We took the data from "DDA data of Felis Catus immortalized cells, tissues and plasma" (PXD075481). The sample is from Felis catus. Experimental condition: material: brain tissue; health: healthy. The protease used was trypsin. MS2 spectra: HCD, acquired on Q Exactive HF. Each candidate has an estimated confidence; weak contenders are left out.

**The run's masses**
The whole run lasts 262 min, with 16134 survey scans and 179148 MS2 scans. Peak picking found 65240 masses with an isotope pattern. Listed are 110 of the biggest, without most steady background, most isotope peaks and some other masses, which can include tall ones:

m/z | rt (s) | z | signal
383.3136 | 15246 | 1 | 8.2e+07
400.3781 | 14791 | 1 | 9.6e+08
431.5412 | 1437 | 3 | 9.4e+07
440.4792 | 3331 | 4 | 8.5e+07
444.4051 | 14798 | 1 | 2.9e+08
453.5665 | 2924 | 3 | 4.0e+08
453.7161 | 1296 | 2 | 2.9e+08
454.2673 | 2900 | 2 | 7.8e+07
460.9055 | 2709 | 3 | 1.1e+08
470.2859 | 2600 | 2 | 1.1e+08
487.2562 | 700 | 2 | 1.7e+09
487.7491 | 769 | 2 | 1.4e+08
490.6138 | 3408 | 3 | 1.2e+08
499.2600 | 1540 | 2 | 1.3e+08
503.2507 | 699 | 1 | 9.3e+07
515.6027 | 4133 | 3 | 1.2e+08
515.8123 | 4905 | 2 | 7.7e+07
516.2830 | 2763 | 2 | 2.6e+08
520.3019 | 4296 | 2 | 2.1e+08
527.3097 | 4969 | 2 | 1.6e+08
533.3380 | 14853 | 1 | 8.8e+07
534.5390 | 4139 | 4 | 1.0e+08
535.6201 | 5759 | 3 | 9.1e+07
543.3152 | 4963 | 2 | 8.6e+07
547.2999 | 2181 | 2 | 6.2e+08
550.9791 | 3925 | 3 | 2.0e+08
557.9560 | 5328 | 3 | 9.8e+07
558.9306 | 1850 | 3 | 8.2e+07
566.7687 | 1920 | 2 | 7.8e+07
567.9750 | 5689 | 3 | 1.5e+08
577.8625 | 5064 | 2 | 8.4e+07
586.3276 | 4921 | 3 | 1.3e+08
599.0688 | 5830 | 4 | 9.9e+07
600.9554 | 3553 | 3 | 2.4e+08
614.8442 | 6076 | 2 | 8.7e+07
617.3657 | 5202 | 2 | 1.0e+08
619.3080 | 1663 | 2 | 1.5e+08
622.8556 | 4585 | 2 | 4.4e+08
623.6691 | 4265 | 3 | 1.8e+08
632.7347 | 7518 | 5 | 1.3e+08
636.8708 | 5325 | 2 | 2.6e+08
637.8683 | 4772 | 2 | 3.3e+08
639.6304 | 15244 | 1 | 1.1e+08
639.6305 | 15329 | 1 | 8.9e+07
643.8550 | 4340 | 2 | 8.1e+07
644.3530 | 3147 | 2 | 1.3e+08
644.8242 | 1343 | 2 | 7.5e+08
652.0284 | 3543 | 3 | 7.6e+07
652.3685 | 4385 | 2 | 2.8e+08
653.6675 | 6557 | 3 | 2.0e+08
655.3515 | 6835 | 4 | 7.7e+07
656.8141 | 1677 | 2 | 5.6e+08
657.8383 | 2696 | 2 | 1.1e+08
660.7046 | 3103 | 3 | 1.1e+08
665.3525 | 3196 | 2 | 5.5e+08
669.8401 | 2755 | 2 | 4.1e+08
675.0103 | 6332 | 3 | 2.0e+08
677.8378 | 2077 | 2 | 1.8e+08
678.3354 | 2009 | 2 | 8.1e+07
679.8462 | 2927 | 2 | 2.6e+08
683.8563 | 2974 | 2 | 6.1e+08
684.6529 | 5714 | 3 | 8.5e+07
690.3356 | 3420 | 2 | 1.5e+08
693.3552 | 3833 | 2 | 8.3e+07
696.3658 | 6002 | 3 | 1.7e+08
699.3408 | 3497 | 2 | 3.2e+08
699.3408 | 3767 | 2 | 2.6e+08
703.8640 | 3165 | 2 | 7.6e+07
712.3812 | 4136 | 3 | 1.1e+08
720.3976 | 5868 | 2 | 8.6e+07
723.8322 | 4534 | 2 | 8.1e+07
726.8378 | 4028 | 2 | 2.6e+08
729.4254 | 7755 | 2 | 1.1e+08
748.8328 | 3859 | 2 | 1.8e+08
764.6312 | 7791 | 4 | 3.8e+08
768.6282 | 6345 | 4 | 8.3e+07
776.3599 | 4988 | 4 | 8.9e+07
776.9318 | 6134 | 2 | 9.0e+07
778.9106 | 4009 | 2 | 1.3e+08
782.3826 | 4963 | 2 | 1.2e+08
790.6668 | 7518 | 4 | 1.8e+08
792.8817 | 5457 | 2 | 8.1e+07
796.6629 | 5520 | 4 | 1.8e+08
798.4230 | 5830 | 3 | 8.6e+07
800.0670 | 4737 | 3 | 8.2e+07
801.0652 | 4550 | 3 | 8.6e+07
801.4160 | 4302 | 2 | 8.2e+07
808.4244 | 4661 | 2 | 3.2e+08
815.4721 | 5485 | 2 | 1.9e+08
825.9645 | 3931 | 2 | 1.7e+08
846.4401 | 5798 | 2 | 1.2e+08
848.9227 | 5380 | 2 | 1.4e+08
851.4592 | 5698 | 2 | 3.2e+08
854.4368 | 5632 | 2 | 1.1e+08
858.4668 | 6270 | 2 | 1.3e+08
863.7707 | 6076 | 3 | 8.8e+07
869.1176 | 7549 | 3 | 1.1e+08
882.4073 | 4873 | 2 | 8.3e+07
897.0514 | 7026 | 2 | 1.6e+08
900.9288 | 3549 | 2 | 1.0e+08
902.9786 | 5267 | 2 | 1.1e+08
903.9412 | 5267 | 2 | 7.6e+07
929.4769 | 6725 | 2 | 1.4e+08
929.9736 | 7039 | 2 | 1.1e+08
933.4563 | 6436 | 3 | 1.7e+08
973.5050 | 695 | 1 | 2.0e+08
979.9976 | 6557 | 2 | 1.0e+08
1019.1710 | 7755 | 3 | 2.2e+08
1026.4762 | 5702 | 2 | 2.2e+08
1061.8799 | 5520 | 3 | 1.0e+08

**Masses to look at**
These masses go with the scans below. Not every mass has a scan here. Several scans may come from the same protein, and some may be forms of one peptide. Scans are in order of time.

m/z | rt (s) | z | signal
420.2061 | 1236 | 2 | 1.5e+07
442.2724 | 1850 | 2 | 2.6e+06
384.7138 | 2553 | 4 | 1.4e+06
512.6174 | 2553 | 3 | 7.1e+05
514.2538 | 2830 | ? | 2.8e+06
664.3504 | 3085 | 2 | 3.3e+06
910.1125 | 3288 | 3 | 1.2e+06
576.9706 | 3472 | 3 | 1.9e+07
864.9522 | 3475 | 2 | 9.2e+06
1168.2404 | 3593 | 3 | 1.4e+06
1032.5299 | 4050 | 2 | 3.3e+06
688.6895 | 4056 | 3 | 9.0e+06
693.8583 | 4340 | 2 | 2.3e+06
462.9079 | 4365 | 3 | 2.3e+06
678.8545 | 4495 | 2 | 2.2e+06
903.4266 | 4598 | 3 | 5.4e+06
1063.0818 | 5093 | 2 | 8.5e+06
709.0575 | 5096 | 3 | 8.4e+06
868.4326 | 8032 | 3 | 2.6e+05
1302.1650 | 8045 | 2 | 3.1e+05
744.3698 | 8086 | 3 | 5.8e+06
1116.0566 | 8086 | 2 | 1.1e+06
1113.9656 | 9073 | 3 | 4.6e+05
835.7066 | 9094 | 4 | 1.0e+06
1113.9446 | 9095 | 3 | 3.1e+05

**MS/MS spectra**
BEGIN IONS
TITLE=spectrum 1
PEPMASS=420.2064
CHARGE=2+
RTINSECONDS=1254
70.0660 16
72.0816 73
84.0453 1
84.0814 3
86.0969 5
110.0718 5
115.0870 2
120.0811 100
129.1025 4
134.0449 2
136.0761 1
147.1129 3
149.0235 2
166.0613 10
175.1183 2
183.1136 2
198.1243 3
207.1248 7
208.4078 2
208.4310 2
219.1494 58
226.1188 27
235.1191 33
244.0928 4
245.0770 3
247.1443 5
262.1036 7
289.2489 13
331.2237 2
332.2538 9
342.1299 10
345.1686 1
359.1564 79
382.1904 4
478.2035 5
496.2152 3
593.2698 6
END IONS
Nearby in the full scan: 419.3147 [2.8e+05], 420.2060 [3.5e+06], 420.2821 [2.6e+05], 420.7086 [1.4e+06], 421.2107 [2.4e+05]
Fragment matches: Imm-F = 120.0811; y3 = 359.1564; Imm-V = 72.0816; a2 = 219.1494; internal PH = 235.1191; internal PQ = 226.1188; Imm-P = 70.0660; y3-17 = 342.1299; y2 = 262.1036; internal PH-28 = 207.1248; y5 = 593.2698; b2 = 247.1443; y4-18 = 478.2035; Imm-H = 110.0718; internal FPH = 382.1904; y2-18 = 244.0928; y4 = 496.2152; y2-17 = 245.0770; internal PQ-28 = 198.1243; y1 = 134.0449; Imm-Q-17 = 84.0453
ID: VFPHPQD
Confidence: 98%

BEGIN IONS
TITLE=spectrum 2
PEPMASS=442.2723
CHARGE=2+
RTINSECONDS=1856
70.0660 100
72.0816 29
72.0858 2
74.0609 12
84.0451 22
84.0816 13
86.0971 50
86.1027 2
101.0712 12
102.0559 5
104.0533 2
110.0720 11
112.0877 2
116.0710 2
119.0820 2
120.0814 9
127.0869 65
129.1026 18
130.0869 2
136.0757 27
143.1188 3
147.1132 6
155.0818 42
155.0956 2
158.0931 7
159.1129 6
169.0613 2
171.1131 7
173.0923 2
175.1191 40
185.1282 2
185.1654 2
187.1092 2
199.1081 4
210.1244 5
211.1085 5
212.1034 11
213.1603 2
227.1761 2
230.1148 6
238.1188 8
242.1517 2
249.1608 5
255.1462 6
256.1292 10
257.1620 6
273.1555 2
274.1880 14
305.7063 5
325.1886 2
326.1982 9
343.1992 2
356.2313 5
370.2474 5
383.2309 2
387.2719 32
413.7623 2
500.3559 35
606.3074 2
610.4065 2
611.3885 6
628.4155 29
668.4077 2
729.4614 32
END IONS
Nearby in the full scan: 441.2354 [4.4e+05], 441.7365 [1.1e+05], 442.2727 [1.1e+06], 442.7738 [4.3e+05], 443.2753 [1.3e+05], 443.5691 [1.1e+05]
Fragment matches: Imm-P = 70.0660; a2 = 127.0869; Imm-L/I = 86.0971; b2 = 155.0818; y1 = 175.1191; y4 = 500.3559; y6 = 729.4614; y3 = 387.2719; Imm-V = 72.0816; y5 = 628.4155; Imm-Q-17 = 84.0451; y2 = 274.1880; Imm-Q = 101.0712; Imm-T = 74.0609; internal TQ-18 = 212.1034; b3 = 256.1292; b3-18 = 238.1188; internal PT-28 = 171.1131; y1-17 = 158.0931; y5-17 = 611.3885; internal TQ = 230.1148; y2-17 = 257.1620; y6-18^2+ = 356.2313; y3-17 = 370.2474; internal PT = 199.1081; internal LV = 213.1603; internal QI = 242.1517; Imm-R-17 = 112.0877; internal LV-28 = 185.1654; internal TQI-18 = 325.1886; internal TQI = 343.1992; internal IL = 227.1761; y7^2+ = 413.7623
ID: GPTQILVR
Confidence: 99%

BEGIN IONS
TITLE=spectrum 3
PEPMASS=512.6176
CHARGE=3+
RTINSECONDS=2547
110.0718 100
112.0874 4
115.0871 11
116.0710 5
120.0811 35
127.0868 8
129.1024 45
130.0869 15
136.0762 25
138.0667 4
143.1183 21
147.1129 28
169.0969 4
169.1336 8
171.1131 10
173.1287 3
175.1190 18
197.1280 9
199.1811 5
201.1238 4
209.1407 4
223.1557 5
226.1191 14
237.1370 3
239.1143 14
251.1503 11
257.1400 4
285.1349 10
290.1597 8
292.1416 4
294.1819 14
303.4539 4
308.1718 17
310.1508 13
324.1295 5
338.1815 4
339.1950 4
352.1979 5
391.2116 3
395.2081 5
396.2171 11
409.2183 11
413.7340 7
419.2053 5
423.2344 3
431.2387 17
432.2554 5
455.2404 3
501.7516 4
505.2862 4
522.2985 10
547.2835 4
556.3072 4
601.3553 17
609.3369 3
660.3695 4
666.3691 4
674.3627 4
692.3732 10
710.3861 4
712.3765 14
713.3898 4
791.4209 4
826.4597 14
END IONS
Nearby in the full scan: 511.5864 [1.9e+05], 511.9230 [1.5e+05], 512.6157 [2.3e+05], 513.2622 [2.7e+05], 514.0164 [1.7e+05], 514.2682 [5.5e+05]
Fragment matches: Imm-H = 110.0718; y1-18 = 129.1024; Imm-F = 120.0811; y1 = 147.1129; a2 = 143.1183; internal GLH = 308.1718; y5 = 601.3553; y3 = 431.2387; y1-17 = 130.0869; internal TH = 239.1143; internal PQ = 226.1191; y6-17 = 712.3765; y2 = 294.1819; y7 = 826.4597; internal ATH = 310.1508; b4 = 409.2183; internal HL = 251.1503; b7-18 = 692.3732; internal HF = 285.1349; b2 = 171.1131; b5 = 522.2985; y7^2+ = 413.7340; internal THL = 352.1979; internal HL-28 = 223.1557; y12-18^2+ = 674.3627; internal ATH-18 = 292.1416; internal LS = 201.1238; internal HF-28 = 257.1400; b7 = 710.3861; internal HLS = 338.1815; internal ATHL = 423.2344; internal LS-28 = 173.1287; b6 = 609.3369; b4-18 = 391.2116; internal GLHF = 455.2404
ID: VATHLSTPQGLHFK
Confidence: 98%

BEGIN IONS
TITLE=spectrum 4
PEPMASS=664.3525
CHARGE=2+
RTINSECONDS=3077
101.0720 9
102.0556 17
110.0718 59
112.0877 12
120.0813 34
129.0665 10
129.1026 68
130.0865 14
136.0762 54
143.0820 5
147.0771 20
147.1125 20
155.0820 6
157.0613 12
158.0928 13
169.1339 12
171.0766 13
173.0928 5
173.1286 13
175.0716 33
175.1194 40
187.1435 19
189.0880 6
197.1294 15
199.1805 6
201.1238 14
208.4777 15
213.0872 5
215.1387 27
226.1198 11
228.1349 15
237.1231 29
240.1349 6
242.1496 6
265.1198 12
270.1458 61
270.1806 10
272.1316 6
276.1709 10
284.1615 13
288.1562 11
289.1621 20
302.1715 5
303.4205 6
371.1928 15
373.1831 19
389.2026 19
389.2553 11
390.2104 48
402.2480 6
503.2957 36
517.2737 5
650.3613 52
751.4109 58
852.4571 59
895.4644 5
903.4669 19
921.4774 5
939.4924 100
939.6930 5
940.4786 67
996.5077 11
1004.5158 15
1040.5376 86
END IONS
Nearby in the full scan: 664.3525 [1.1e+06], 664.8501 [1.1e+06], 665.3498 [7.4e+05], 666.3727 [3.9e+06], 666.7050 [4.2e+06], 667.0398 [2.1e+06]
Fragment matches: y9 = 939.4924; y10 = 1040.5376; b3-18 = 270.1458; y8 = 852.4571; y7 = 751.4109; y6 = 650.3613; y4 = 390.2104; y1 = 175.1194; y5 = 503.2957; Imm-F = 120.0813; b2 = 175.0716; internal LT = 215.1387; a2 = 147.0771; y3 = 289.1621; y4-17 = 373.1831; b4 = 389.2026; internal LT-28 = 187.1435; internal LT-18 = 197.1294; b4-18 = 371.1928; internal SL = 201.1238; y1-17 = 158.0928; internal SLT-18 = 284.1615; internal TS-18 = 171.0766; internal SL-28 = 173.1286; b2-18 = 157.0613; Imm-R-17 = 112.0877; b3 = 288.1562; internal TS = 189.0880; internal SLT = 302.1715; y9-18 = 921.4774
ID: SSLTSTTFITGGR
Confidence: 99%

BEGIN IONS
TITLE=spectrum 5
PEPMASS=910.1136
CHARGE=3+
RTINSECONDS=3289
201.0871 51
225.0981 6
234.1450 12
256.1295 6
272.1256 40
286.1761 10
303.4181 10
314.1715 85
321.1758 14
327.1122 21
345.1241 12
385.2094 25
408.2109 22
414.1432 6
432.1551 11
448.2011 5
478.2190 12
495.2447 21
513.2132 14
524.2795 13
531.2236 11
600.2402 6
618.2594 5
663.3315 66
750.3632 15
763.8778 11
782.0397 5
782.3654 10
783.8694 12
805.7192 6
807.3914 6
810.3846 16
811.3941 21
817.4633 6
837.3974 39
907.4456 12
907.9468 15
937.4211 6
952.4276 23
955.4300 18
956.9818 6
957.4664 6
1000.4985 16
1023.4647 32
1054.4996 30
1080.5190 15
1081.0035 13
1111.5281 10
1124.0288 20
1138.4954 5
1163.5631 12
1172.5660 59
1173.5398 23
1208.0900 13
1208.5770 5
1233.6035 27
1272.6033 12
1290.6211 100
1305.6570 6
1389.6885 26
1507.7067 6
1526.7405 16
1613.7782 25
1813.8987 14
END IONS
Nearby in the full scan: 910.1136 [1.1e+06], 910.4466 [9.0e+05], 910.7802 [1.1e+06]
Fragment matches: y14 = 1290.6211; b3 = 314.1715; y7 = 663.3315; y24^2+ = 1172.5660; internal AE = 201.0871; internal AEA = 272.1256; y9 = 837.3974; y11 = 1023.4647; y13 = 1233.6035; y15 = 1389.6885; b4 = 385.2094; y17 = 1613.7782; y10 = 952.4276; y4 = 408.2109; internal PSC[Carbamidomethyl]-18 = 327.1122; y5 = 495.2447; y23^2+ = 1124.0288; y21^2+ = 1000.4985; y16 = 1526.7405; y22^2+ = 1080.5190; y19^2+ isotope = 907.9468; y8 = 750.3632; y3 = 321.1758; y19 = 1813.8987; y25^2+ = 1208.0900; y2 = 234.1450; y19^2+ = 907.4456; y24-18^2+ = 1163.5631; y5-17 = 478.2190; y26^2+ = 1272.6033; internal PSC[Carbamidomethyl] = 345.1241; y16^2+ = 763.8778; internal PSC[Carbamidomethyl]SV = 531.2236; internal PSC[Carbamidomethyl]S = 432.1551; a3 = 286.1761; y25^3+ = 805.7192; internal SH = 225.0981; internal APS = 256.1295; y17^2+ = 807.3914; y20^2+ = 956.9818; internal PSC[Carbamidomethyl]SVS = 618.2594
ID: LAEAPSC[Carbamidomethyl]SVSISHVGPIADSSPASSSSK
Confidence: 99%

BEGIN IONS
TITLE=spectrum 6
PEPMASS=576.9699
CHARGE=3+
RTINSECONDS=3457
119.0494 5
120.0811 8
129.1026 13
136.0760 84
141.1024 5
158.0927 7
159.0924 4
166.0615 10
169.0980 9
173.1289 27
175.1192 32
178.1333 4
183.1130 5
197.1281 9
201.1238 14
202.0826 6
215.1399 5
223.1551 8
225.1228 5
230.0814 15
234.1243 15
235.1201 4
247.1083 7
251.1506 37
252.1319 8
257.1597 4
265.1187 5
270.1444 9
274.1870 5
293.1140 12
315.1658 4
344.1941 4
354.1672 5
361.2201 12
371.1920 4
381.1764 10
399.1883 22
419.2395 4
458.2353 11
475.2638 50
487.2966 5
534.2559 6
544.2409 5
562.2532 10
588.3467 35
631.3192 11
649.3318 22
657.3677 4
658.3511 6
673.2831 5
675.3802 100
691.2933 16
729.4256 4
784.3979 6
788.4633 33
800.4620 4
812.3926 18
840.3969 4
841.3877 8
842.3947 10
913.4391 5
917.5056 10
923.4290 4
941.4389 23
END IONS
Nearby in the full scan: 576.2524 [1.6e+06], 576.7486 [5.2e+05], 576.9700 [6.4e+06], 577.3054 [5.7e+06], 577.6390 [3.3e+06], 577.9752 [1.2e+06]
Fragment matches: y6 = 675.3802; Imm-Y = 136.0760; y4 = 475.2638; b2 = 251.1506; y5 = 588.3467; y7 = 788.4633; y1 = 175.1192; internal IS-28 = 173.1289; b8 = 941.4389; b6 = 649.3318; internal PATE = 399.1883; b7 = 812.3926; internal PATEYE = 691.2933; internal IS = 201.1238; internal EY = 293.1140; y3 = 361.2201; y4-17 = 458.2353; b6-18 = 631.3192; y8 = 917.5056; internal PATEY = 562.2532; internal PAT = 270.1444; internal PA = 169.0980; a2 = 223.1551; y1-17 = 158.0927; y6-17 = 658.3511; a7 = 784.3979; internal NS = 202.0826; y2 = 274.1870; internal IS-18 = 183.1130; internal EY-28 = 265.1187; internal PA-28 = 141.1024; a8 = 913.4391; y3-17 = 344.1941; y6-18 = 657.3677; b4 = 419.2395; y2-17 = 257.1597; internal SLN = 315.1658; internal HP = 235.1201; b8-18 = 923.4290
ID: LHPATEYEISLNSVR
Confidence: 99%

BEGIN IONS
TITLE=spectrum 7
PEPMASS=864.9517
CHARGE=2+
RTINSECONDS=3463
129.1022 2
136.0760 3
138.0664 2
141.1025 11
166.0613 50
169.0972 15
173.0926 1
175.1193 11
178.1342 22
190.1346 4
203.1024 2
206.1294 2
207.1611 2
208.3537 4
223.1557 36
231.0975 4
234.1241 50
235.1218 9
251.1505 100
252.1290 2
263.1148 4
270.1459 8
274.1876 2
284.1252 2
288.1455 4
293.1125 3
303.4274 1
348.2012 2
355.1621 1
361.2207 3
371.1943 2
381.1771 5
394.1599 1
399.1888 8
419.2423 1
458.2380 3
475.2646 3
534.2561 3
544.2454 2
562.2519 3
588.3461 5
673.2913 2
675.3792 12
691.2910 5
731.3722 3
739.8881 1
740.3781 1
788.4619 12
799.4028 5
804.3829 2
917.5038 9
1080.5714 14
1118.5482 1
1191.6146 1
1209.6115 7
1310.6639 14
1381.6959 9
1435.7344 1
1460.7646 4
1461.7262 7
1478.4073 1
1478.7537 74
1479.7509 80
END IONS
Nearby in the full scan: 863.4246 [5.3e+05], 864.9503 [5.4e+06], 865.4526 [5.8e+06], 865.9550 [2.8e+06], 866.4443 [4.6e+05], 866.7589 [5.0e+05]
Same neutral mass as scan 6, at another charge and at about the same time. The peaks in common include that scan's y1, y2, y3, y4, y5, y6, y7 and y8.
Fragment matches: b2 = 251.1505; y13 isotope = 1479.7509; y13 = 1478.7537; a2 = 223.1557; internal PA = 169.0972; y11 = 1310.6639; y9 = 1080.5714; y6 = 675.3792; y7 = 788.4619; internal PA-28 = 141.1025; y1 = 175.1193; y8 = 917.5038; y12 = 1381.6959; internal PAT = 270.1459; internal PATE = 399.1888; y13-17 = 1461.7262; y10 = 1209.6115; internal PATEYE = 691.2910; y14-18^2+ = 799.4028; y5 = 588.3461; internal TE = 231.0975; Imm-Y = 136.0760; internal EY = 293.1125; y13-17^2+ = 731.3722; internal PATEY = 562.2519; y3 = 361.2207; y4 = 475.2646; y4-17 = 458.2380; internal TE-28 = 203.1024; y2 = 274.1876; b3 = 348.2012; internal AT = 173.0926; internal TEY = 394.1599; y10-18 = 1191.6146; b4 = 419.2423; y13^2+ = 739.8881
ID: LHPATEYEISLNSVR
Confidence: 99%

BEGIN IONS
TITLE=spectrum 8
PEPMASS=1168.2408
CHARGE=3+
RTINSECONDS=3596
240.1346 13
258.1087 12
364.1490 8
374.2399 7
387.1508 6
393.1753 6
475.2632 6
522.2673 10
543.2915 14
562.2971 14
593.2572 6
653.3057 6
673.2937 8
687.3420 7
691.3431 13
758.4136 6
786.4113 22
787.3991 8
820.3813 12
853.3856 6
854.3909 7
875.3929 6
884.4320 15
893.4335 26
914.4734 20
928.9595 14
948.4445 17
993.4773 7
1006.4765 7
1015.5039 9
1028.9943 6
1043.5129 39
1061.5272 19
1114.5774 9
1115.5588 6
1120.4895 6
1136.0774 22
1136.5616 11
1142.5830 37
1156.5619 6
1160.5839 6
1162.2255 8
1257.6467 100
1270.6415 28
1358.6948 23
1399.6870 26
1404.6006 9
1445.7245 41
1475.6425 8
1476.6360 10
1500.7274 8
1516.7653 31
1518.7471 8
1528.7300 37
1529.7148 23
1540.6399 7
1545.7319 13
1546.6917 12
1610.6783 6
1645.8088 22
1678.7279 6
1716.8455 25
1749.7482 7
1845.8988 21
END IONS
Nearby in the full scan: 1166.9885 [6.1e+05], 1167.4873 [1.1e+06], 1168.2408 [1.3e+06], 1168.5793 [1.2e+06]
Fragment matches: y11 = 1257.6467; y13 = 1445.7245; b10 = 1043.5129; b14 = 1528.7300; b11 = 1142.5830; y14 = 1516.7653; b12 = 1270.6415; b16^2+ = 893.4335; b13 = 1399.6870; y16 = 1716.8455; y12 = 1358.6948; y15 = 1645.8088; b8 = 786.4113; y17 = 1845.8988; b9 = 914.4734; y9 = 1061.5272; y8 = 948.4445; b16-18^2+ = 884.4320; y5 = 562.2971; b17^2+ = 928.9595; b5 = 543.2915; y6 = 691.3431; y7 = 820.3813; internal QE = 258.1087; b10^2+ = 522.2673; a14 = 1500.7274; p-17^3+ = 1162.2255; b7 = 687.3420; b18^2+ = 993.4773; a8 = 758.4136; y4 = 475.2632; b19^2+ = 1028.9943; y10 = 1160.5839; internal QEE = 387.1508
ID: RGTVEGSVQEVQEEKEAEASTPVLQEESSVNR picked at isotope +1
Confidence: 99%

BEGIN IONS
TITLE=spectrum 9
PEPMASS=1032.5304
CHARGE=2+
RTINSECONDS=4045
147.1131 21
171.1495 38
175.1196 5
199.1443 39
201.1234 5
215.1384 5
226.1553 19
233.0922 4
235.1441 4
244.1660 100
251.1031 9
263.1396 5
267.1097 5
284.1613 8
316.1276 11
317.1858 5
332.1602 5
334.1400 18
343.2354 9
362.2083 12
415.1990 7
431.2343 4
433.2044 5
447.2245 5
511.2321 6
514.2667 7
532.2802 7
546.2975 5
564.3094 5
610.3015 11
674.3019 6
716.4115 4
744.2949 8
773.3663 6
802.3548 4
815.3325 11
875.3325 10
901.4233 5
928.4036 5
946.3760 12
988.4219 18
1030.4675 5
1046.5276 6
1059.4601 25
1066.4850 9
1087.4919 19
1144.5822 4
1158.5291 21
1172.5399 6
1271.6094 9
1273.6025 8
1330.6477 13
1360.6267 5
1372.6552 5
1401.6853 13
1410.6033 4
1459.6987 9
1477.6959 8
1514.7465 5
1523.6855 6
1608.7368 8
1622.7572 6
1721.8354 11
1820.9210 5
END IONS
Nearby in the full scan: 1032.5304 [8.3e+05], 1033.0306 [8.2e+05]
Fragment matches: y2 = 244.1660; b2 = 199.1443; a2 = 171.1495; y1 = 147.1131; y2-18 = 226.1553; y12 = 1401.6853; y11 = 1330.6477; b3 = 362.2083; b15 = 1721.8354; b13-18 = 1459.6987; y3 = 343.2354; internal YS = 251.1031; b14 = 1608.7368; b13 = 1477.6959; b5-18 = 532.2802; internal HEML = 511.2321; internal VY = 263.1396; internal TL = 215.1384; internal HE = 267.1097; b4-18 = 431.2343; y9 = 1144.5822; internal YS-18 = 233.0922; internal VY-28 = 235.1441
ID: VVYSTLAGEQYHEMLVPK
Confidence: 99%

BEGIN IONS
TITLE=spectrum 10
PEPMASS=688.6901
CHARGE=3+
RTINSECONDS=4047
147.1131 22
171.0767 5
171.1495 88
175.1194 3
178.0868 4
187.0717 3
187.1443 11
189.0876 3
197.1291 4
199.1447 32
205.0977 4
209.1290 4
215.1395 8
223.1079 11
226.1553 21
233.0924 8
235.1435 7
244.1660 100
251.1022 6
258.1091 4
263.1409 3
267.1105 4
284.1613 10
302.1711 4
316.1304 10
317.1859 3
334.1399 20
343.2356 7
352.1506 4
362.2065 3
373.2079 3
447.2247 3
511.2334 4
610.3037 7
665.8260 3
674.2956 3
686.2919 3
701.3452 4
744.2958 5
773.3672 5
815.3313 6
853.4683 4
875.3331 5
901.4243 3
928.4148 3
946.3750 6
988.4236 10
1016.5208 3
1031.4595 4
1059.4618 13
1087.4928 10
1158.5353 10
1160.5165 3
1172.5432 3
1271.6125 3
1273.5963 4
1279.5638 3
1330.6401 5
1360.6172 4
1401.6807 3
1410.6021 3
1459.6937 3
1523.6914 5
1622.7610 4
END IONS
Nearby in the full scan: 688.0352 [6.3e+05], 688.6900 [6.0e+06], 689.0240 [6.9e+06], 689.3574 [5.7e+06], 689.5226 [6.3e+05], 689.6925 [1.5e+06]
Same neutral mass as scan 9, at another charge and at about the same time. Recurring here: scan 9's b2, b3, y1, y2, y3, y11 and y12.
Fragment matches: y2 = 244.1660; a2 = 171.1495; b2 = 199.1447; y1 = 147.1131; y2-18 = 226.1553; internal YST-18 = 334.1399; internal YS-28 = 223.1079; internal TL-28 = 187.1443; internal STL-18 = 284.1613; internal YS-18 = 233.0924; internal TL = 215.1395; y3 = 343.2356; internal VY-28 = 235.1435; internal YS = 251.1022; internal ST-18 = 171.0767; y11 = 1330.6401; internal VP = 197.1291; y7 = 853.4683; internal HEML = 511.2334; internal STL = 302.1711; internal EQ = 258.1091; y12^2+ = 701.3452; internal HE = 267.1105; internal YST = 352.1506; internal GE = 187.0717; internal STLA = 373.2079; y12 = 1401.6807; y11^2+ = 665.8260; b13-18 = 1459.6937; internal ST = 189.0876; b3 = 362.2065; y8 = 1016.5208; internal VY = 263.1409
ID: VVYSTLAGEQYHEMLVPK
Confidence: 99%

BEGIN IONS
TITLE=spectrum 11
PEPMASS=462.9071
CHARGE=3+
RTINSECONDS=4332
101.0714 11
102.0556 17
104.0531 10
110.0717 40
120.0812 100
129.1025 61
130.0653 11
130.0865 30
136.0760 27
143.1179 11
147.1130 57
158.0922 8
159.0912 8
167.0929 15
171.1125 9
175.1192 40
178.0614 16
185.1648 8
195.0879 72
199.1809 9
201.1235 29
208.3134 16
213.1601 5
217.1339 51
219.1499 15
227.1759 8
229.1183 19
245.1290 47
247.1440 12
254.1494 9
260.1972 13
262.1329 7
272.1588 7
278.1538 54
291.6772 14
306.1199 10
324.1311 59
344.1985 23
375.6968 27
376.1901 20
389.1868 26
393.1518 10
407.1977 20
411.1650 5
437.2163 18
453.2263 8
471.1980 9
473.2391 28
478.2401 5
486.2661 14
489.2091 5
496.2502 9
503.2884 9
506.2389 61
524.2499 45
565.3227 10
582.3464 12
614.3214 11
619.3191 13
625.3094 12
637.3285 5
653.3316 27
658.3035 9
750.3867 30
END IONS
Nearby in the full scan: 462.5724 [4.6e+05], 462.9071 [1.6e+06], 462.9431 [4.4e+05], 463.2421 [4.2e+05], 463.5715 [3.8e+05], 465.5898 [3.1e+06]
Fragment matches: Imm-F = 120.0812; b2 = 195.0879; y1-18 = 129.1025; b5-18 = 506.2389; b3 = 324.1311; y1 = 147.1130; y2 = 278.1538; internal PF-28 = 217.1339; internal PF = 245.1290; b5 = 524.2499; Imm-H = 110.0717; y1-17 = 130.0865; y6 = 750.3867; internal LS = 201.1235; internal PFVE = 473.2391; y6^2+ = 375.6968; y5 = 653.3316; y3-18 = 389.1868; internal PFV = 344.1985; internal FVE = 376.1901; y3 = 407.1977; internal VE = 229.1183; b4 = 437.2163; Imm-E = 102.0556; a2 = 167.0929; internal FV-28 = 219.1499; b6-18 = 619.3191; internal FV = 247.1440; b3-18 = 306.1199; Imm-M = 104.0531; a5 = 496.2502; b6 = 637.3285
ID: GHELSIPFVEMK
Confidence: 99%

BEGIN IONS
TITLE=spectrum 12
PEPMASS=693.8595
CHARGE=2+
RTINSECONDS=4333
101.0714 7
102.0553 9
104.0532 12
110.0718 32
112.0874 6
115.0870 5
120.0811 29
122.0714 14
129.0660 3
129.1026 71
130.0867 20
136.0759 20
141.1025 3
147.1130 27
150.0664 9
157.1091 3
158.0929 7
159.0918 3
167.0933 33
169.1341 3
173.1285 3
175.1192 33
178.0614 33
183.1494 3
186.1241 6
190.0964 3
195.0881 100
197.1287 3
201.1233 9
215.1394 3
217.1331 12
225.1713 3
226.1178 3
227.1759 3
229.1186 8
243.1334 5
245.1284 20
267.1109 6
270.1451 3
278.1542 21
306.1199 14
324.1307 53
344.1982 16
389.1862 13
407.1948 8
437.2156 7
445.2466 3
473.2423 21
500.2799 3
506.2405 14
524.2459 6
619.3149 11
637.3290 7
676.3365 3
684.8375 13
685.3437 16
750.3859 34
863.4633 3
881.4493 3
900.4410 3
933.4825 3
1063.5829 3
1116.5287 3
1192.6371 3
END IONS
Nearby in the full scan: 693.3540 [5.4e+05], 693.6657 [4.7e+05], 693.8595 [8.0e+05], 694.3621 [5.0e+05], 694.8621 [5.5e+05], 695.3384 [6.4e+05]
Same neutral mass as scan 11, in a different charge state and at about the same time. The peaks in common include that scan's b3, b4, b5, b6, y1, y2, y3 and y6.
Fragment matches: b2 = 195.0881; y1-18 = 129.1026; b3 = 324.1307; y6 = 750.3859; a2 = 167.0933; Imm-H = 110.0718; Imm-F = 120.0811; y1 = 147.1130; y2 = 278.1542; internal PFVE = 473.2423; y1-17 = 130.0867; internal PF = 245.1284; internal PFV = 344.1982; p-17^2+ = 685.3437; b5-18 = 506.2405; b3-18 = 306.1199; y3-18 = 389.1862; internal PF-28 = 217.1331; Imm-M = 104.0532; b6-18 = 619.3149; internal LS = 201.1233; Imm-E = 102.0553; y3 = 407.1948; internal VE = 229.1186; b6 = 637.3290; b4 = 437.2156; b5 = 524.2459; internal HE = 267.1109; internal EL = 243.1334; internal SIPF = 445.2466; internal LS-28 = 173.1285; internal EL-28 = 215.1394; y10 = 1192.6371; y8-17 = 933.4825; y9 = 1063.5829; y7 = 863.4633; b8 = 881.4493
ID: GHELSIPFVEMK
Confidence: 99%

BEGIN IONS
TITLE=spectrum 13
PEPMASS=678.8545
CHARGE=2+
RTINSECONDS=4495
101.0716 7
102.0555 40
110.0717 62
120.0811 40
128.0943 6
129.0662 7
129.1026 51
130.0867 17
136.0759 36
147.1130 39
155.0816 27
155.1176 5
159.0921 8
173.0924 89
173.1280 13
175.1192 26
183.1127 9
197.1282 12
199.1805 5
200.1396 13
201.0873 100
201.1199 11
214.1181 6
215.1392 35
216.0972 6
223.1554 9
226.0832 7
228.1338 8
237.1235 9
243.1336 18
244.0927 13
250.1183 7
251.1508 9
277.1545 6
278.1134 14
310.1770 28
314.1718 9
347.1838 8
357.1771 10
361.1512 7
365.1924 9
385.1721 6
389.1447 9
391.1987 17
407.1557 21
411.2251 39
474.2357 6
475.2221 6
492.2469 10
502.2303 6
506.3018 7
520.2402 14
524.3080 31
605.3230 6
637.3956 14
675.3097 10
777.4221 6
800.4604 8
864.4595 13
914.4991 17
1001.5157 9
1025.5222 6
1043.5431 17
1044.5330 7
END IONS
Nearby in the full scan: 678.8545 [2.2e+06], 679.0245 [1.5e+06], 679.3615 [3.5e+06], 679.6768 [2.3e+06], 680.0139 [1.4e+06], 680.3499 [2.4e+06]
Fragment matches: b2 = 201.0873; a2 = 173.0924; y1-18 = 129.1026; Imm-E = 102.0555; y3 = 411.2251; y1 = 147.1130; Imm-Y = 136.0759; internal LT = 215.1392; y4 = 524.3080; y2 = 310.1770; internal ENY = 407.1557; internal EI = 243.1336; y8 = 1043.5431; y1-17 = 130.0867; y7 = 914.4991; internal NYI = 391.1987; internal IENY = 520.2402; y5 = 637.3956; internal NY = 278.1134; internal EN = 244.0927; internal LT-18 = 197.1282; internal IEN = 357.1771; b3 = 314.1718; internal ENY-18 = 389.1447; y6 = 800.4604; y4-18 = 506.3018; internal NY-28 = 250.1183; internal EN-18 = 226.0832; internal EN-28 = 216.0972; internal YI = 277.1545
ID: AEIENYILTYK
Confidence: 99%
Probably mixed in: NIHINDNVLHSAFEVGVR (3+, m/z 678.69): y1 = 175.1192; b2 = 228.1338; b3 = 365.1924; y7 = 777.4221; y8 = 864.4595; y9 = 1001.5157

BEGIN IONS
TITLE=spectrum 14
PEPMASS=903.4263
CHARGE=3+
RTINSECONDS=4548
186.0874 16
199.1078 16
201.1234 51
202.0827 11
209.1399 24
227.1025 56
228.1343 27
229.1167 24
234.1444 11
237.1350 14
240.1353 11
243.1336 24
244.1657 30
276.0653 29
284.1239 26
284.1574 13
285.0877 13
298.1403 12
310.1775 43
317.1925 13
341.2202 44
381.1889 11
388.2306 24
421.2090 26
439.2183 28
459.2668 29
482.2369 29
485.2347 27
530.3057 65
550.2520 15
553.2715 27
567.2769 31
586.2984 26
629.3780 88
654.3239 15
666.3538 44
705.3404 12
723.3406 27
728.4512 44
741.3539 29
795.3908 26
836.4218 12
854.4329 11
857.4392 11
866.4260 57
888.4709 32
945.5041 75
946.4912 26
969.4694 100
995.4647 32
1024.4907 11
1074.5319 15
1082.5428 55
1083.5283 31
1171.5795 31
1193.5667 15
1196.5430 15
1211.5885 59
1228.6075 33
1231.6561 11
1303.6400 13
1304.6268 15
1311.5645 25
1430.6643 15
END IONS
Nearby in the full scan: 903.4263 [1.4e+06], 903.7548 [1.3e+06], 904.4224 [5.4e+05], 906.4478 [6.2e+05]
Fragment matches: b10 = 969.4694; b12 = 1211.5885; y7 = 866.4260; b11 = 1082.5428; internal SL = 201.1234; y5 = 666.3538; y2 = 310.1775; y8 = 995.4647; y4 = 567.2769; b8 = 741.3539; b5 = 482.2369; y3 = 439.2183; internal VQ = 228.1343; b10^2+ = 485.2347; b8-18 = 723.3406; b6 = 553.2715; y6 = 795.3908; y3-18 = 421.2090; y11 = 1311.5645; internal LE = 243.1336; internal LD = 229.1167; y10 = 1196.5430; b7 = 654.3239; y4-17 = 550.2520; b12-18 = 1193.5667; b9-18 = 836.4218; b9 = 854.4329; internal NS = 202.0827; b4 = 381.1889
ID: VGSHTATSLDLEWDNSEAEVQEYK
Confidence: 99%

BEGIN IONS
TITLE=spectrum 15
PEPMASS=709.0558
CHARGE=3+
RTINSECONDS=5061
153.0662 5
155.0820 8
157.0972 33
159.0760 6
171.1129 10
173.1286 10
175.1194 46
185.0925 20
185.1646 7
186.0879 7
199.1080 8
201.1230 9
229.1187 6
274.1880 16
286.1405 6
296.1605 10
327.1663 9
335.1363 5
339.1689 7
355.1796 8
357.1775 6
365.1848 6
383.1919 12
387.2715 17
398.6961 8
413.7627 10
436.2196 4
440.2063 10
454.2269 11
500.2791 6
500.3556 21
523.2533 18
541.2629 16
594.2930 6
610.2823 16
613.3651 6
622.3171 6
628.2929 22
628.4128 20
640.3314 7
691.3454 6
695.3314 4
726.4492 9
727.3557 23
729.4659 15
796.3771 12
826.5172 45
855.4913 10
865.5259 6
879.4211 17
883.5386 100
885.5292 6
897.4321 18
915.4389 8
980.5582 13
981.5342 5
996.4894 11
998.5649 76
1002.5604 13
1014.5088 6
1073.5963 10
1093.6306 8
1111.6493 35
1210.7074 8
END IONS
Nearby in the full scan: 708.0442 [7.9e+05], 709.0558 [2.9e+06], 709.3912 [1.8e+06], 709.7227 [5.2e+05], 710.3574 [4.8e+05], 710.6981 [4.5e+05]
Relative to scan 2, this peptide measures about 1241.62 Da heavier. Recurring here: that scan's y1, y2, y3, y4, y5, y6 and y7^2+.
Fragment matches: y8 = 883.5386; y9 = 998.5649; y1 = 175.1194; y7 = 826.5172; y10 = 1111.6493; a2 = 157.0972; b8 = 727.3557; b7 = 628.2929; y4 = 500.3556; b2 = 185.0925; y5 = 628.4128; b10-18 = 897.4321; b6-18 = 523.2533; y3 = 387.2715; b7-18 = 610.2823; b6 = 541.2629; y2 = 274.1880; y6 = 729.4659; y9-18 = 980.5582; b4 = 383.1919; b9-18 = 796.3771; internal PPTSA = 454.2269; b11-18 = 996.4894; y7^2+ = 413.7627; internal TV-28 = 173.1286; internal PPT = 296.1605; internal PT-28 = 171.1129; internal TV = 201.1230; internal PTQ = 327.1663; internal GP = 155.0820; internal PT = 199.1080; y10-18 = 1093.6306; b10 = 915.4389; y11 = 1210.7074; b11 = 1014.5088; internal PTSA = 357.1775; internal PTS = 286.1405; internal ID = 229.1187; internal SA = 159.0760; b4-18 = 365.1848; y8-18 = 865.5259; y9-17 = 981.5342
ID: SPPTSASVSTVIDGPTQILVR
Confidence: 99%

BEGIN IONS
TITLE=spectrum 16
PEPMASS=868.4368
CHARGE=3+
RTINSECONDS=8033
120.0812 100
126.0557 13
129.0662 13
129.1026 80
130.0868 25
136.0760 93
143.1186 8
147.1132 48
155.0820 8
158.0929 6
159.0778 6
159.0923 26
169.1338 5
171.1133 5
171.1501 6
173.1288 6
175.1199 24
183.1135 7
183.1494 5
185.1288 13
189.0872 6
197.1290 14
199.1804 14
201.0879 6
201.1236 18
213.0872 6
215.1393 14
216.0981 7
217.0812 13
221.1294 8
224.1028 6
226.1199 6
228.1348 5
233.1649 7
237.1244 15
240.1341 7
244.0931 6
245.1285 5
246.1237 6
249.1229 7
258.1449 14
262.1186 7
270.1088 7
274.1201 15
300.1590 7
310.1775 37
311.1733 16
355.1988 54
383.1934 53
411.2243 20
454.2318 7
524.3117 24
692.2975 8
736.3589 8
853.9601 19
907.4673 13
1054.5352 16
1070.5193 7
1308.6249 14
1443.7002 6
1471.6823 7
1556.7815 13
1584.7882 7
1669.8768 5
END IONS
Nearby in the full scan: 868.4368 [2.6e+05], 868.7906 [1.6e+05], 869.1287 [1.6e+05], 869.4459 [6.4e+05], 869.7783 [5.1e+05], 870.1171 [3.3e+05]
Relative to scan 13, this peptide measures about 1246.59 Da heavier. Shared peaks include that scan's y1, y2, y3 and y4.
Fragment matches: Imm-Y = 136.0760; y1-18 = 129.1026; a4 = 355.1988; b4 = 383.1934; y1 = 147.1132; y2 = 310.1775; Imm-W = 159.0923; y1-17 = 130.0868; y4 = 524.3117; y3 = 411.2243; y14^2+ = 853.9601; b3 = 270.1088
ID: [Gln->pyro-Glu]-QSALISWQPPRAEIENYILTYK
Confidence: 90%

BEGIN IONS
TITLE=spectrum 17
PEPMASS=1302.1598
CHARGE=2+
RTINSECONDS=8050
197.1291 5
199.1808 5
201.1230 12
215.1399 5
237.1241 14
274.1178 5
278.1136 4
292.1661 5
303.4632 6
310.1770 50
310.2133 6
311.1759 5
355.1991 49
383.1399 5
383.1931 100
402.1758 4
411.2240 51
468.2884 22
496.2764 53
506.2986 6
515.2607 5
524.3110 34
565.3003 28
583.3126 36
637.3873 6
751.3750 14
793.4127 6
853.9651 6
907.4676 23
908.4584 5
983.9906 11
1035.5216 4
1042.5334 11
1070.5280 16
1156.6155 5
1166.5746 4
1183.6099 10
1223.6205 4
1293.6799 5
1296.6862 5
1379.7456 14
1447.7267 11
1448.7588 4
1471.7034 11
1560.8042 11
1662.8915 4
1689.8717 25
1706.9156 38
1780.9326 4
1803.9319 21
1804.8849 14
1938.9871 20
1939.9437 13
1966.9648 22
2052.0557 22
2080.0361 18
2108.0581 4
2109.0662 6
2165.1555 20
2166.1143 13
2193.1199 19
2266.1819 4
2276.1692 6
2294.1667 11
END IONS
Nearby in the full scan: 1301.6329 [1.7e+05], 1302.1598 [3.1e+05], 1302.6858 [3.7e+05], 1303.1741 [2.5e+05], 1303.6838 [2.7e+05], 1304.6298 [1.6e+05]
Same neutral mass as scan 16, in a different charge state and at about the same time. Shared peaks include scan 16's b4, y2, y3, y4 and y14^2+.
Fragment matches: b4 = 383.1931; b5 = 496.2764; y3 = 411.2240; y2 = 310.1770; a4 = 355.1991; y14 = 1706.9156; b6 = 583.3126; y4 = 524.3110; b6-18 = 565.3003; b15 = 1689.8717; a18 = 2052.0557; b17 = 1966.9648; b16 = 1803.9319; b19 = 2193.1199; b18 = 2080.0361; b7-18 = 751.3750; internal IS = 201.1230; b20 = 2294.1667; b14 = 1560.8042; b13 = 1447.7267; b17^2+ = 983.9906; y4-18 = 506.2986; y17 isotope = 2109.0662; y5 = 637.3873; b20-18 = 2276.1692; y14^2+ = 853.9651; internal LT = 215.1399; internal SW = 274.1178; internal LT-18 = 197.1291; y2-18 = 292.1661; y9 = 1156.6155; internal ISWQ = 515.2607; p-17^2+ = 1293.6799; internal NY = 278.1136; a20 = 2266.1819; internal SWQ = 402.1758; y17 = 2108.0581
ID: [Gln->pyro-Glu]-QSALISWQPPRAEIENYILTYK
Confidence: 99%

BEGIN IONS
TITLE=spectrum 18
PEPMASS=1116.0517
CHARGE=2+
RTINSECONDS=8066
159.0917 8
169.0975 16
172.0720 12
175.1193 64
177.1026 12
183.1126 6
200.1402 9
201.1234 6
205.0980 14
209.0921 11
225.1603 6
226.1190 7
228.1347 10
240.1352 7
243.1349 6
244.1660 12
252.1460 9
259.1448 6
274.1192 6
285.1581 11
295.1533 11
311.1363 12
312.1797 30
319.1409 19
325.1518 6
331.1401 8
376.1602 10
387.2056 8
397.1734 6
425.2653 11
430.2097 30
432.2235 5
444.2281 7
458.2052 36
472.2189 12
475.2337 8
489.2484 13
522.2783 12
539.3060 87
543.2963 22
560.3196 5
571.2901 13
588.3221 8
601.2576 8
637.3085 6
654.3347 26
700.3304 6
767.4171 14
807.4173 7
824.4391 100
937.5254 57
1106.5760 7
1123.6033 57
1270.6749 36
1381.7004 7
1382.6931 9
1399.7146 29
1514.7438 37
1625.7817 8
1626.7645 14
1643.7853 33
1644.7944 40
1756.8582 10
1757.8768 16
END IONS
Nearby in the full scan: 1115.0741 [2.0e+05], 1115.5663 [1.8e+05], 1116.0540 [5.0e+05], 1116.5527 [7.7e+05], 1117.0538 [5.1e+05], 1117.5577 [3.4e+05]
Fragment matches: y7 = 824.4391; y4 = 539.3060; y1 = 175.1193; y8 = 937.5254; y9 = 1123.6033; y13 isotope = 1644.7944; y12 = 1514.7438; y10 = 1270.6749; b5-17 = 458.2052; y13 = 1643.7853; y2 = 312.1797; y11 = 1399.7146; y5 = 654.3347; internal FGN = 319.1409; internal GF = 205.0980; y13-17 = 1626.7645; y6 = 767.4171; b6-17 = 571.2901; internal GF-28 = 177.1026; y4-17 = 522.2783; internal GN = 172.0720; internal GNL = 285.1581; y2-17 = 295.1533; y3 = 425.2653; internal GFGN = 376.1602; internal NL = 228.1347; y14 = 1756.8582; internal NL-28 = 200.1402; y11-17 = 1382.6931; Imm-W = 159.0917; b5 = 475.2337; y13-18 = 1625.7817; y7-17 = 807.4173; y9-17 = 1106.5760; y11-18 = 1381.7004; y5-17 = 637.3085; internal LE = 243.1349; b7-17 = 700.3304; internal FGNL = 432.2235
ID: VGFGNLEDEFWLGLDNIHR
Confidence: 99%

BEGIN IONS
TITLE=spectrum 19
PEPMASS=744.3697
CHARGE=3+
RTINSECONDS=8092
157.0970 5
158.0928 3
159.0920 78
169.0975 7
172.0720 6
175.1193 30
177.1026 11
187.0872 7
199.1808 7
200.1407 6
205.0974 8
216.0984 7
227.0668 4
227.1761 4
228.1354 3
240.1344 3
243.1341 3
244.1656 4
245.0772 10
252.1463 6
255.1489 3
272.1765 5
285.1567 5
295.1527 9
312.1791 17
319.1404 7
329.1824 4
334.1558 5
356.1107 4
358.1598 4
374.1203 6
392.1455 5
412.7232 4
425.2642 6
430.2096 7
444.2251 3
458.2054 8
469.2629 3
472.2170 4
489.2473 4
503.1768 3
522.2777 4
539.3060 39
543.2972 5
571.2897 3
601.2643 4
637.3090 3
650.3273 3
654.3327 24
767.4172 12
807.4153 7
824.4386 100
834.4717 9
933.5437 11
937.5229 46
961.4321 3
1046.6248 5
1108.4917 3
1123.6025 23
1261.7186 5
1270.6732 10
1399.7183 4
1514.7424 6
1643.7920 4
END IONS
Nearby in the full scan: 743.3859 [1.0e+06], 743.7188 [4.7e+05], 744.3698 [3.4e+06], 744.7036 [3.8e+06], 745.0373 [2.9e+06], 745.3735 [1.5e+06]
The same neutral mass as scan 18, at another charge and at about the same time. The peaks in common include that scan's y6, y7, y8, y9, y10, y11, y12 and y13.
Fragment matches: y7 = 824.4386; Imm-W = 159.0920; y8 = 937.5229; y4 = 539.3060; y1 = 175.1193; y5 = 654.3327; y9 = 1123.6025; y2 = 312.1791; y6 = 767.4172; internal GF-28 = 177.1026; internal ED = 245.0772; y10 = 1270.6732; y2-17 = 295.1527; internal GF = 205.0974; b5-17 = 458.2054; y7-17 = 807.4153; internal FGN = 319.1404; internal GN = 172.0720; y3 = 425.2642; internal NL-28 = 200.1407; internal EDE = 374.1203; y12 = 1514.7424; internal FW = 334.1558; b2 = 157.0970; internal DEF = 392.1455; internal GNL = 285.1567; y4-17 = 522.2777; y7^2+ = 412.7232; internal EDE-18 = 356.1107; internal LED = 358.1598; y11 = 1399.7183; internal ED-18 = 227.0668; y13 = 1643.7920; y5-17 = 637.3090; y8^2+ = 469.2629; internal LE = 243.1341; internal NL = 228.1354; b6-17 = 571.2897; b10 = 1108.4917; b9 = 961.4321; y1-17 = 158.0928
ID: VGFGNLEDEFWLGLDNIHR
Confidence: 99%

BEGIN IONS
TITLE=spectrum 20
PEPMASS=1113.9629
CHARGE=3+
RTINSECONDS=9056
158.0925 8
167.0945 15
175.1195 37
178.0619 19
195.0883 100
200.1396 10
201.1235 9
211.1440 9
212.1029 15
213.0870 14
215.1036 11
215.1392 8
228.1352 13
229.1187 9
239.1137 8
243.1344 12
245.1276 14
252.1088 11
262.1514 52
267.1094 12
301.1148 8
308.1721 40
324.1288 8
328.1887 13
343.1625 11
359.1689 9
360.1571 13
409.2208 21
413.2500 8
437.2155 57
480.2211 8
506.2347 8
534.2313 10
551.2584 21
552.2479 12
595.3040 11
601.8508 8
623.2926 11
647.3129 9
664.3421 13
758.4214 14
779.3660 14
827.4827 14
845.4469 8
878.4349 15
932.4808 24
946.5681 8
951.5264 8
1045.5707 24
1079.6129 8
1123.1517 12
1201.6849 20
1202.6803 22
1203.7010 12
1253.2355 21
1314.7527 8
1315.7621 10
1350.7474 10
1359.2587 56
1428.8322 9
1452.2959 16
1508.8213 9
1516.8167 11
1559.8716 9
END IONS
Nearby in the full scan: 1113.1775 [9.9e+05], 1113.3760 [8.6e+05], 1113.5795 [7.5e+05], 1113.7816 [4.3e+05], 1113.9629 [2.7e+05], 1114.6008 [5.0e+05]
Fragment matches: b2 = 195.0883; b4 = 437.2155; y23^2+ = 1359.2587; b3 = 308.1721; y1 = 175.1195; y21^2+ = 1253.2355; a4 = 409.2208; y24^2+ = 1452.2959; a2 = 167.0945; internal PD = 213.0870; y7 = 827.4827; internal PDF = 360.1571; internal HE = 267.1094; internal IE = 243.1344; y19^2+ = 1123.1517; y25^2+ = 1516.8167; b5 = 623.2926; y23-17^2+ = 1350.7474; internal LS = 201.1235; internal IE-28 = 215.1392; y18^2+ = 1079.6129; y1-17 = 158.0925; internal HE-28 = 239.1137; y16^2+ = 946.5681
ID: GHIEWPDFLSHESLLLLQQLRPQNSLLR
Confidence: 90%

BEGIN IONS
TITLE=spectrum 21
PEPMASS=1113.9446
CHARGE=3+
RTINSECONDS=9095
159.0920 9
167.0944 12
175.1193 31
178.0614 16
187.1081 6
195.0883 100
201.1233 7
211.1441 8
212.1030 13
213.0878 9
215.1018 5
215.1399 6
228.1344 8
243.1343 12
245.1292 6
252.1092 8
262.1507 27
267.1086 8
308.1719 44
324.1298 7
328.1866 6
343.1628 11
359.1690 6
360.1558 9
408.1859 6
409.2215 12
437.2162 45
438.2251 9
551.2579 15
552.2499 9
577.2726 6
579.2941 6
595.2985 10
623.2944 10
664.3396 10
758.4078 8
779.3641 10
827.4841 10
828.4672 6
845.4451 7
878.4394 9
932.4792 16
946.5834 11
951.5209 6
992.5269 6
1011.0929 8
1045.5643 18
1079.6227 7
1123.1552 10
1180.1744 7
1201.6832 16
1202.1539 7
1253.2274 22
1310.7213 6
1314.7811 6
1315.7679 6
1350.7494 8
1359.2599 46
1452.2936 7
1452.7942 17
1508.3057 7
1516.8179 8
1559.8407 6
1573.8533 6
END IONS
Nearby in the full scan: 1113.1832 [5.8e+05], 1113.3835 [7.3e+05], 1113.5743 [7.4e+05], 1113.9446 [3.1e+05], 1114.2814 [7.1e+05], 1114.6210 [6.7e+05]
Same precursor as scan 20. The peaks in common include scan 20's y7, y16^2+, y18^2+, y19^2+, y21^2+, y23^2+, y24^2+ and y25^2+.
Fragment matches: b2 = 195.0883; y23^2+ = 1359.2599; b4 = 437.2162; b3 = 308.1719; y1 = 175.1193; y21^2+ = 1253.2274; y24^2+ isotope = 1452.7942; a4 = 409.2215; internal IE = 243.1343; a2 = 167.0944; y16^2+ = 946.5834; b5 = 623.2944; a5 = 595.2985; y7 = 827.4841; y19^2+ = 1123.1552; internal PD = 213.0878; Imm-W = 159.0920; internal PDF = 360.1558; y17^2+ = 1011.0929; y23-17^2+ = 1350.7494; y25^2+ = 1516.8179; internal HE = 267.1086; internal LS = 201.1233; y24^2+ = 1452.2936; y18^2+ = 1079.6227; y25-17^2+ = 1508.3057; y22^2+ = 1310.7213; internal IE-28 = 215.1399
ID: GHIEWPDFLSHESLLLLQQLRPQNSLLR
Confidence: 90%

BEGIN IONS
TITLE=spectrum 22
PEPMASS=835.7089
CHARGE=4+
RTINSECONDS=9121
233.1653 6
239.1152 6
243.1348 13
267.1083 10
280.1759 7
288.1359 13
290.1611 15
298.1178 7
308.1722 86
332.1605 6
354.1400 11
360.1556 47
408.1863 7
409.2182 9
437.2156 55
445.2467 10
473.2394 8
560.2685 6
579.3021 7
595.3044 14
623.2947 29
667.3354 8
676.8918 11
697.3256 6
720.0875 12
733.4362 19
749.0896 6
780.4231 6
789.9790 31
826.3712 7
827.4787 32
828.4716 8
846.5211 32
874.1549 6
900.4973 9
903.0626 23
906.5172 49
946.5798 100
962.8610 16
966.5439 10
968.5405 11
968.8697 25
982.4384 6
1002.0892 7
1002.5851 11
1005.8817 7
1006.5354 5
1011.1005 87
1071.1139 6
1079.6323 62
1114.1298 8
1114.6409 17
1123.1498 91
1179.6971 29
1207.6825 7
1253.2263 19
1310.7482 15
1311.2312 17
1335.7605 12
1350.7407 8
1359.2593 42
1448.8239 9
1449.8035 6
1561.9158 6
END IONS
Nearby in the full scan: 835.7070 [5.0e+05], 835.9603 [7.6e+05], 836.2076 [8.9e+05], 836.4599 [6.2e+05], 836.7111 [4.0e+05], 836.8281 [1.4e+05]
Same neutral mass as scan 21, in a different charge state and at about the same time. Recurring here: scan 21's y7, y16^2+, y17^2+, y18^2+, y19^2+, y21^2+, y22^2+ and y23^2+.
Fragment matches: y16^2+ = 946.5798; y19^2+ = 1123.1498; y17^2+ = 1011.1005; b3 = 308.1722; y18^2+ = 1079.6323; b4 = 437.2156; y23^3+ = 906.5172; internal PDF = 360.1556; y23^2+ = 1359.2593; y7 = 827.4787; y14^2+ = 846.5211; y13^2+ = 789.9790; b5 = 623.2947; y20^2+ = 1179.6971; y24^3+ isotope = 968.8697; y15^2+ = 903.0626; y12^2+ = 733.4362; y21^2+ = 1253.2263; y19-17^2+ = 1114.6409; y22^2+ = 1310.7482; b3-18 = 290.1611; a5 = 595.3044; internal IE = 243.1348; y11-17 = 1335.7605; y18^3+ = 720.0875; y11^2+ = 676.8918; y24^3+ = 968.5405; internal SHE = 354.1400; y17-17^2+ = 1002.5851; internal HE = 267.1083; y8-17 = 966.5439; a4 = 409.2182; y12-17 = 1448.8239; internal PDFL = 473.2394; y19-18^2+ = 1114.1298; y23-17^2+ = 1350.7407; y10-17 = 1207.6825; y17-18^2+ = 1002.0892; a3 = 280.1759; internal HE-28 = 239.1152; y18-17^2+ = 1071.1139; b8 = 982.4384; y22^3+ = 874.1549; y19^3+ = 749.0896; y13-17 = 1561.9158
ID: GHIEWPDFLSHESLLLLQQLRPQNSLLR
Confidence: 99%

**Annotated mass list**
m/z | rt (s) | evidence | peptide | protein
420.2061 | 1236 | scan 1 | VFPHPQD | TNR
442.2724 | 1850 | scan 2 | GPTQILVR | TNR
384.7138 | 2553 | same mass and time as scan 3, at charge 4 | VATHLSTPQGLHFK | TNR
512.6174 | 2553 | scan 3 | VATHLSTPQGLHFK | TNR
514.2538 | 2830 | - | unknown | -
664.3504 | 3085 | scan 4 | SSLTSTTFITGGR | TNR
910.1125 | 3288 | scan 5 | LAEAPSC[Carbamidomethyl]SVSISHVGPIADSSPASSSSK | PHF24
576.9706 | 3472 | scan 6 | LHPATEYEISLNSVR | TNR
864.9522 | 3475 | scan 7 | LHPATEYEISLNSVR | TNR
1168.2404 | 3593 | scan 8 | RGTVEGSVQEVQEEKEAEASTPVLQEESSVNR picked at isotope +1 | PHF24
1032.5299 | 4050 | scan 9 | VVYSTLAGEQYHEMLVPK | TNR
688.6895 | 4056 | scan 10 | VVYSTLAGEQYHEMLVPK | TNR
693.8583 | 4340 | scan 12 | GHELSIPFVEMK | TNR
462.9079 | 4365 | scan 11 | GHELSIPFVEMK | TNR
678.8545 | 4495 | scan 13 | AEIENYILTYK | TNR
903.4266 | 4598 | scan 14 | VGSHTATSLDLEWDNSEAEVQEYK | TNR
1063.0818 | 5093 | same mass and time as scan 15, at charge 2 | SPPTSASVSTVIDGPTQILVR | TNR
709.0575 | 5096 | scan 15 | SPPTSASVSTVIDGPTQILVR | TNR
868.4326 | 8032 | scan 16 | [Gln->pyro-Glu]-QSALISWQPPRAEIENYILTYK | TNR
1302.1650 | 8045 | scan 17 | [Gln->pyro-Glu]-QSALISWQPPRAEIENYILTYK | TNR
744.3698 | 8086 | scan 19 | VGFGNLEDEFWLGLDNIHR | TNR
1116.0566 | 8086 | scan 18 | VGFGNLEDEFWLGLDNIHR | TNR
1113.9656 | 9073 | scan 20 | GHIEWPDFLSHESLLLLQQLRPQNSLLR | PHF24
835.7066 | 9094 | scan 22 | GHIEWPDFLSHESLLLLQQLRPQNSLLR | PHF24
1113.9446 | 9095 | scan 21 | GHIEWPDFLSHESLLLLQQLRPQNSLLR | PHF24

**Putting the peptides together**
- Scans 1, 2, 3, 4, 6, 7, 9, 10, 11, 12, 13, 14, 15, 16, 17, 18 and 19: 12 peptides of Tenascin R (TNR, A0ABI7WG18). These scans cover residues 411-424, 493-513, 602-643, 923-937, 1055-1076, 1118-1137, 1199-1217 and 1328-1339 of its 1358 residues.
- Scans 5, 8, 20, 21 and 22: 3 peptides of KIAA1045 RING finger domain-containing protein (PHF24, A0ABI7XJB5). These scans cover residues 45-76, 261-288 and 328-355 of its 400 residues.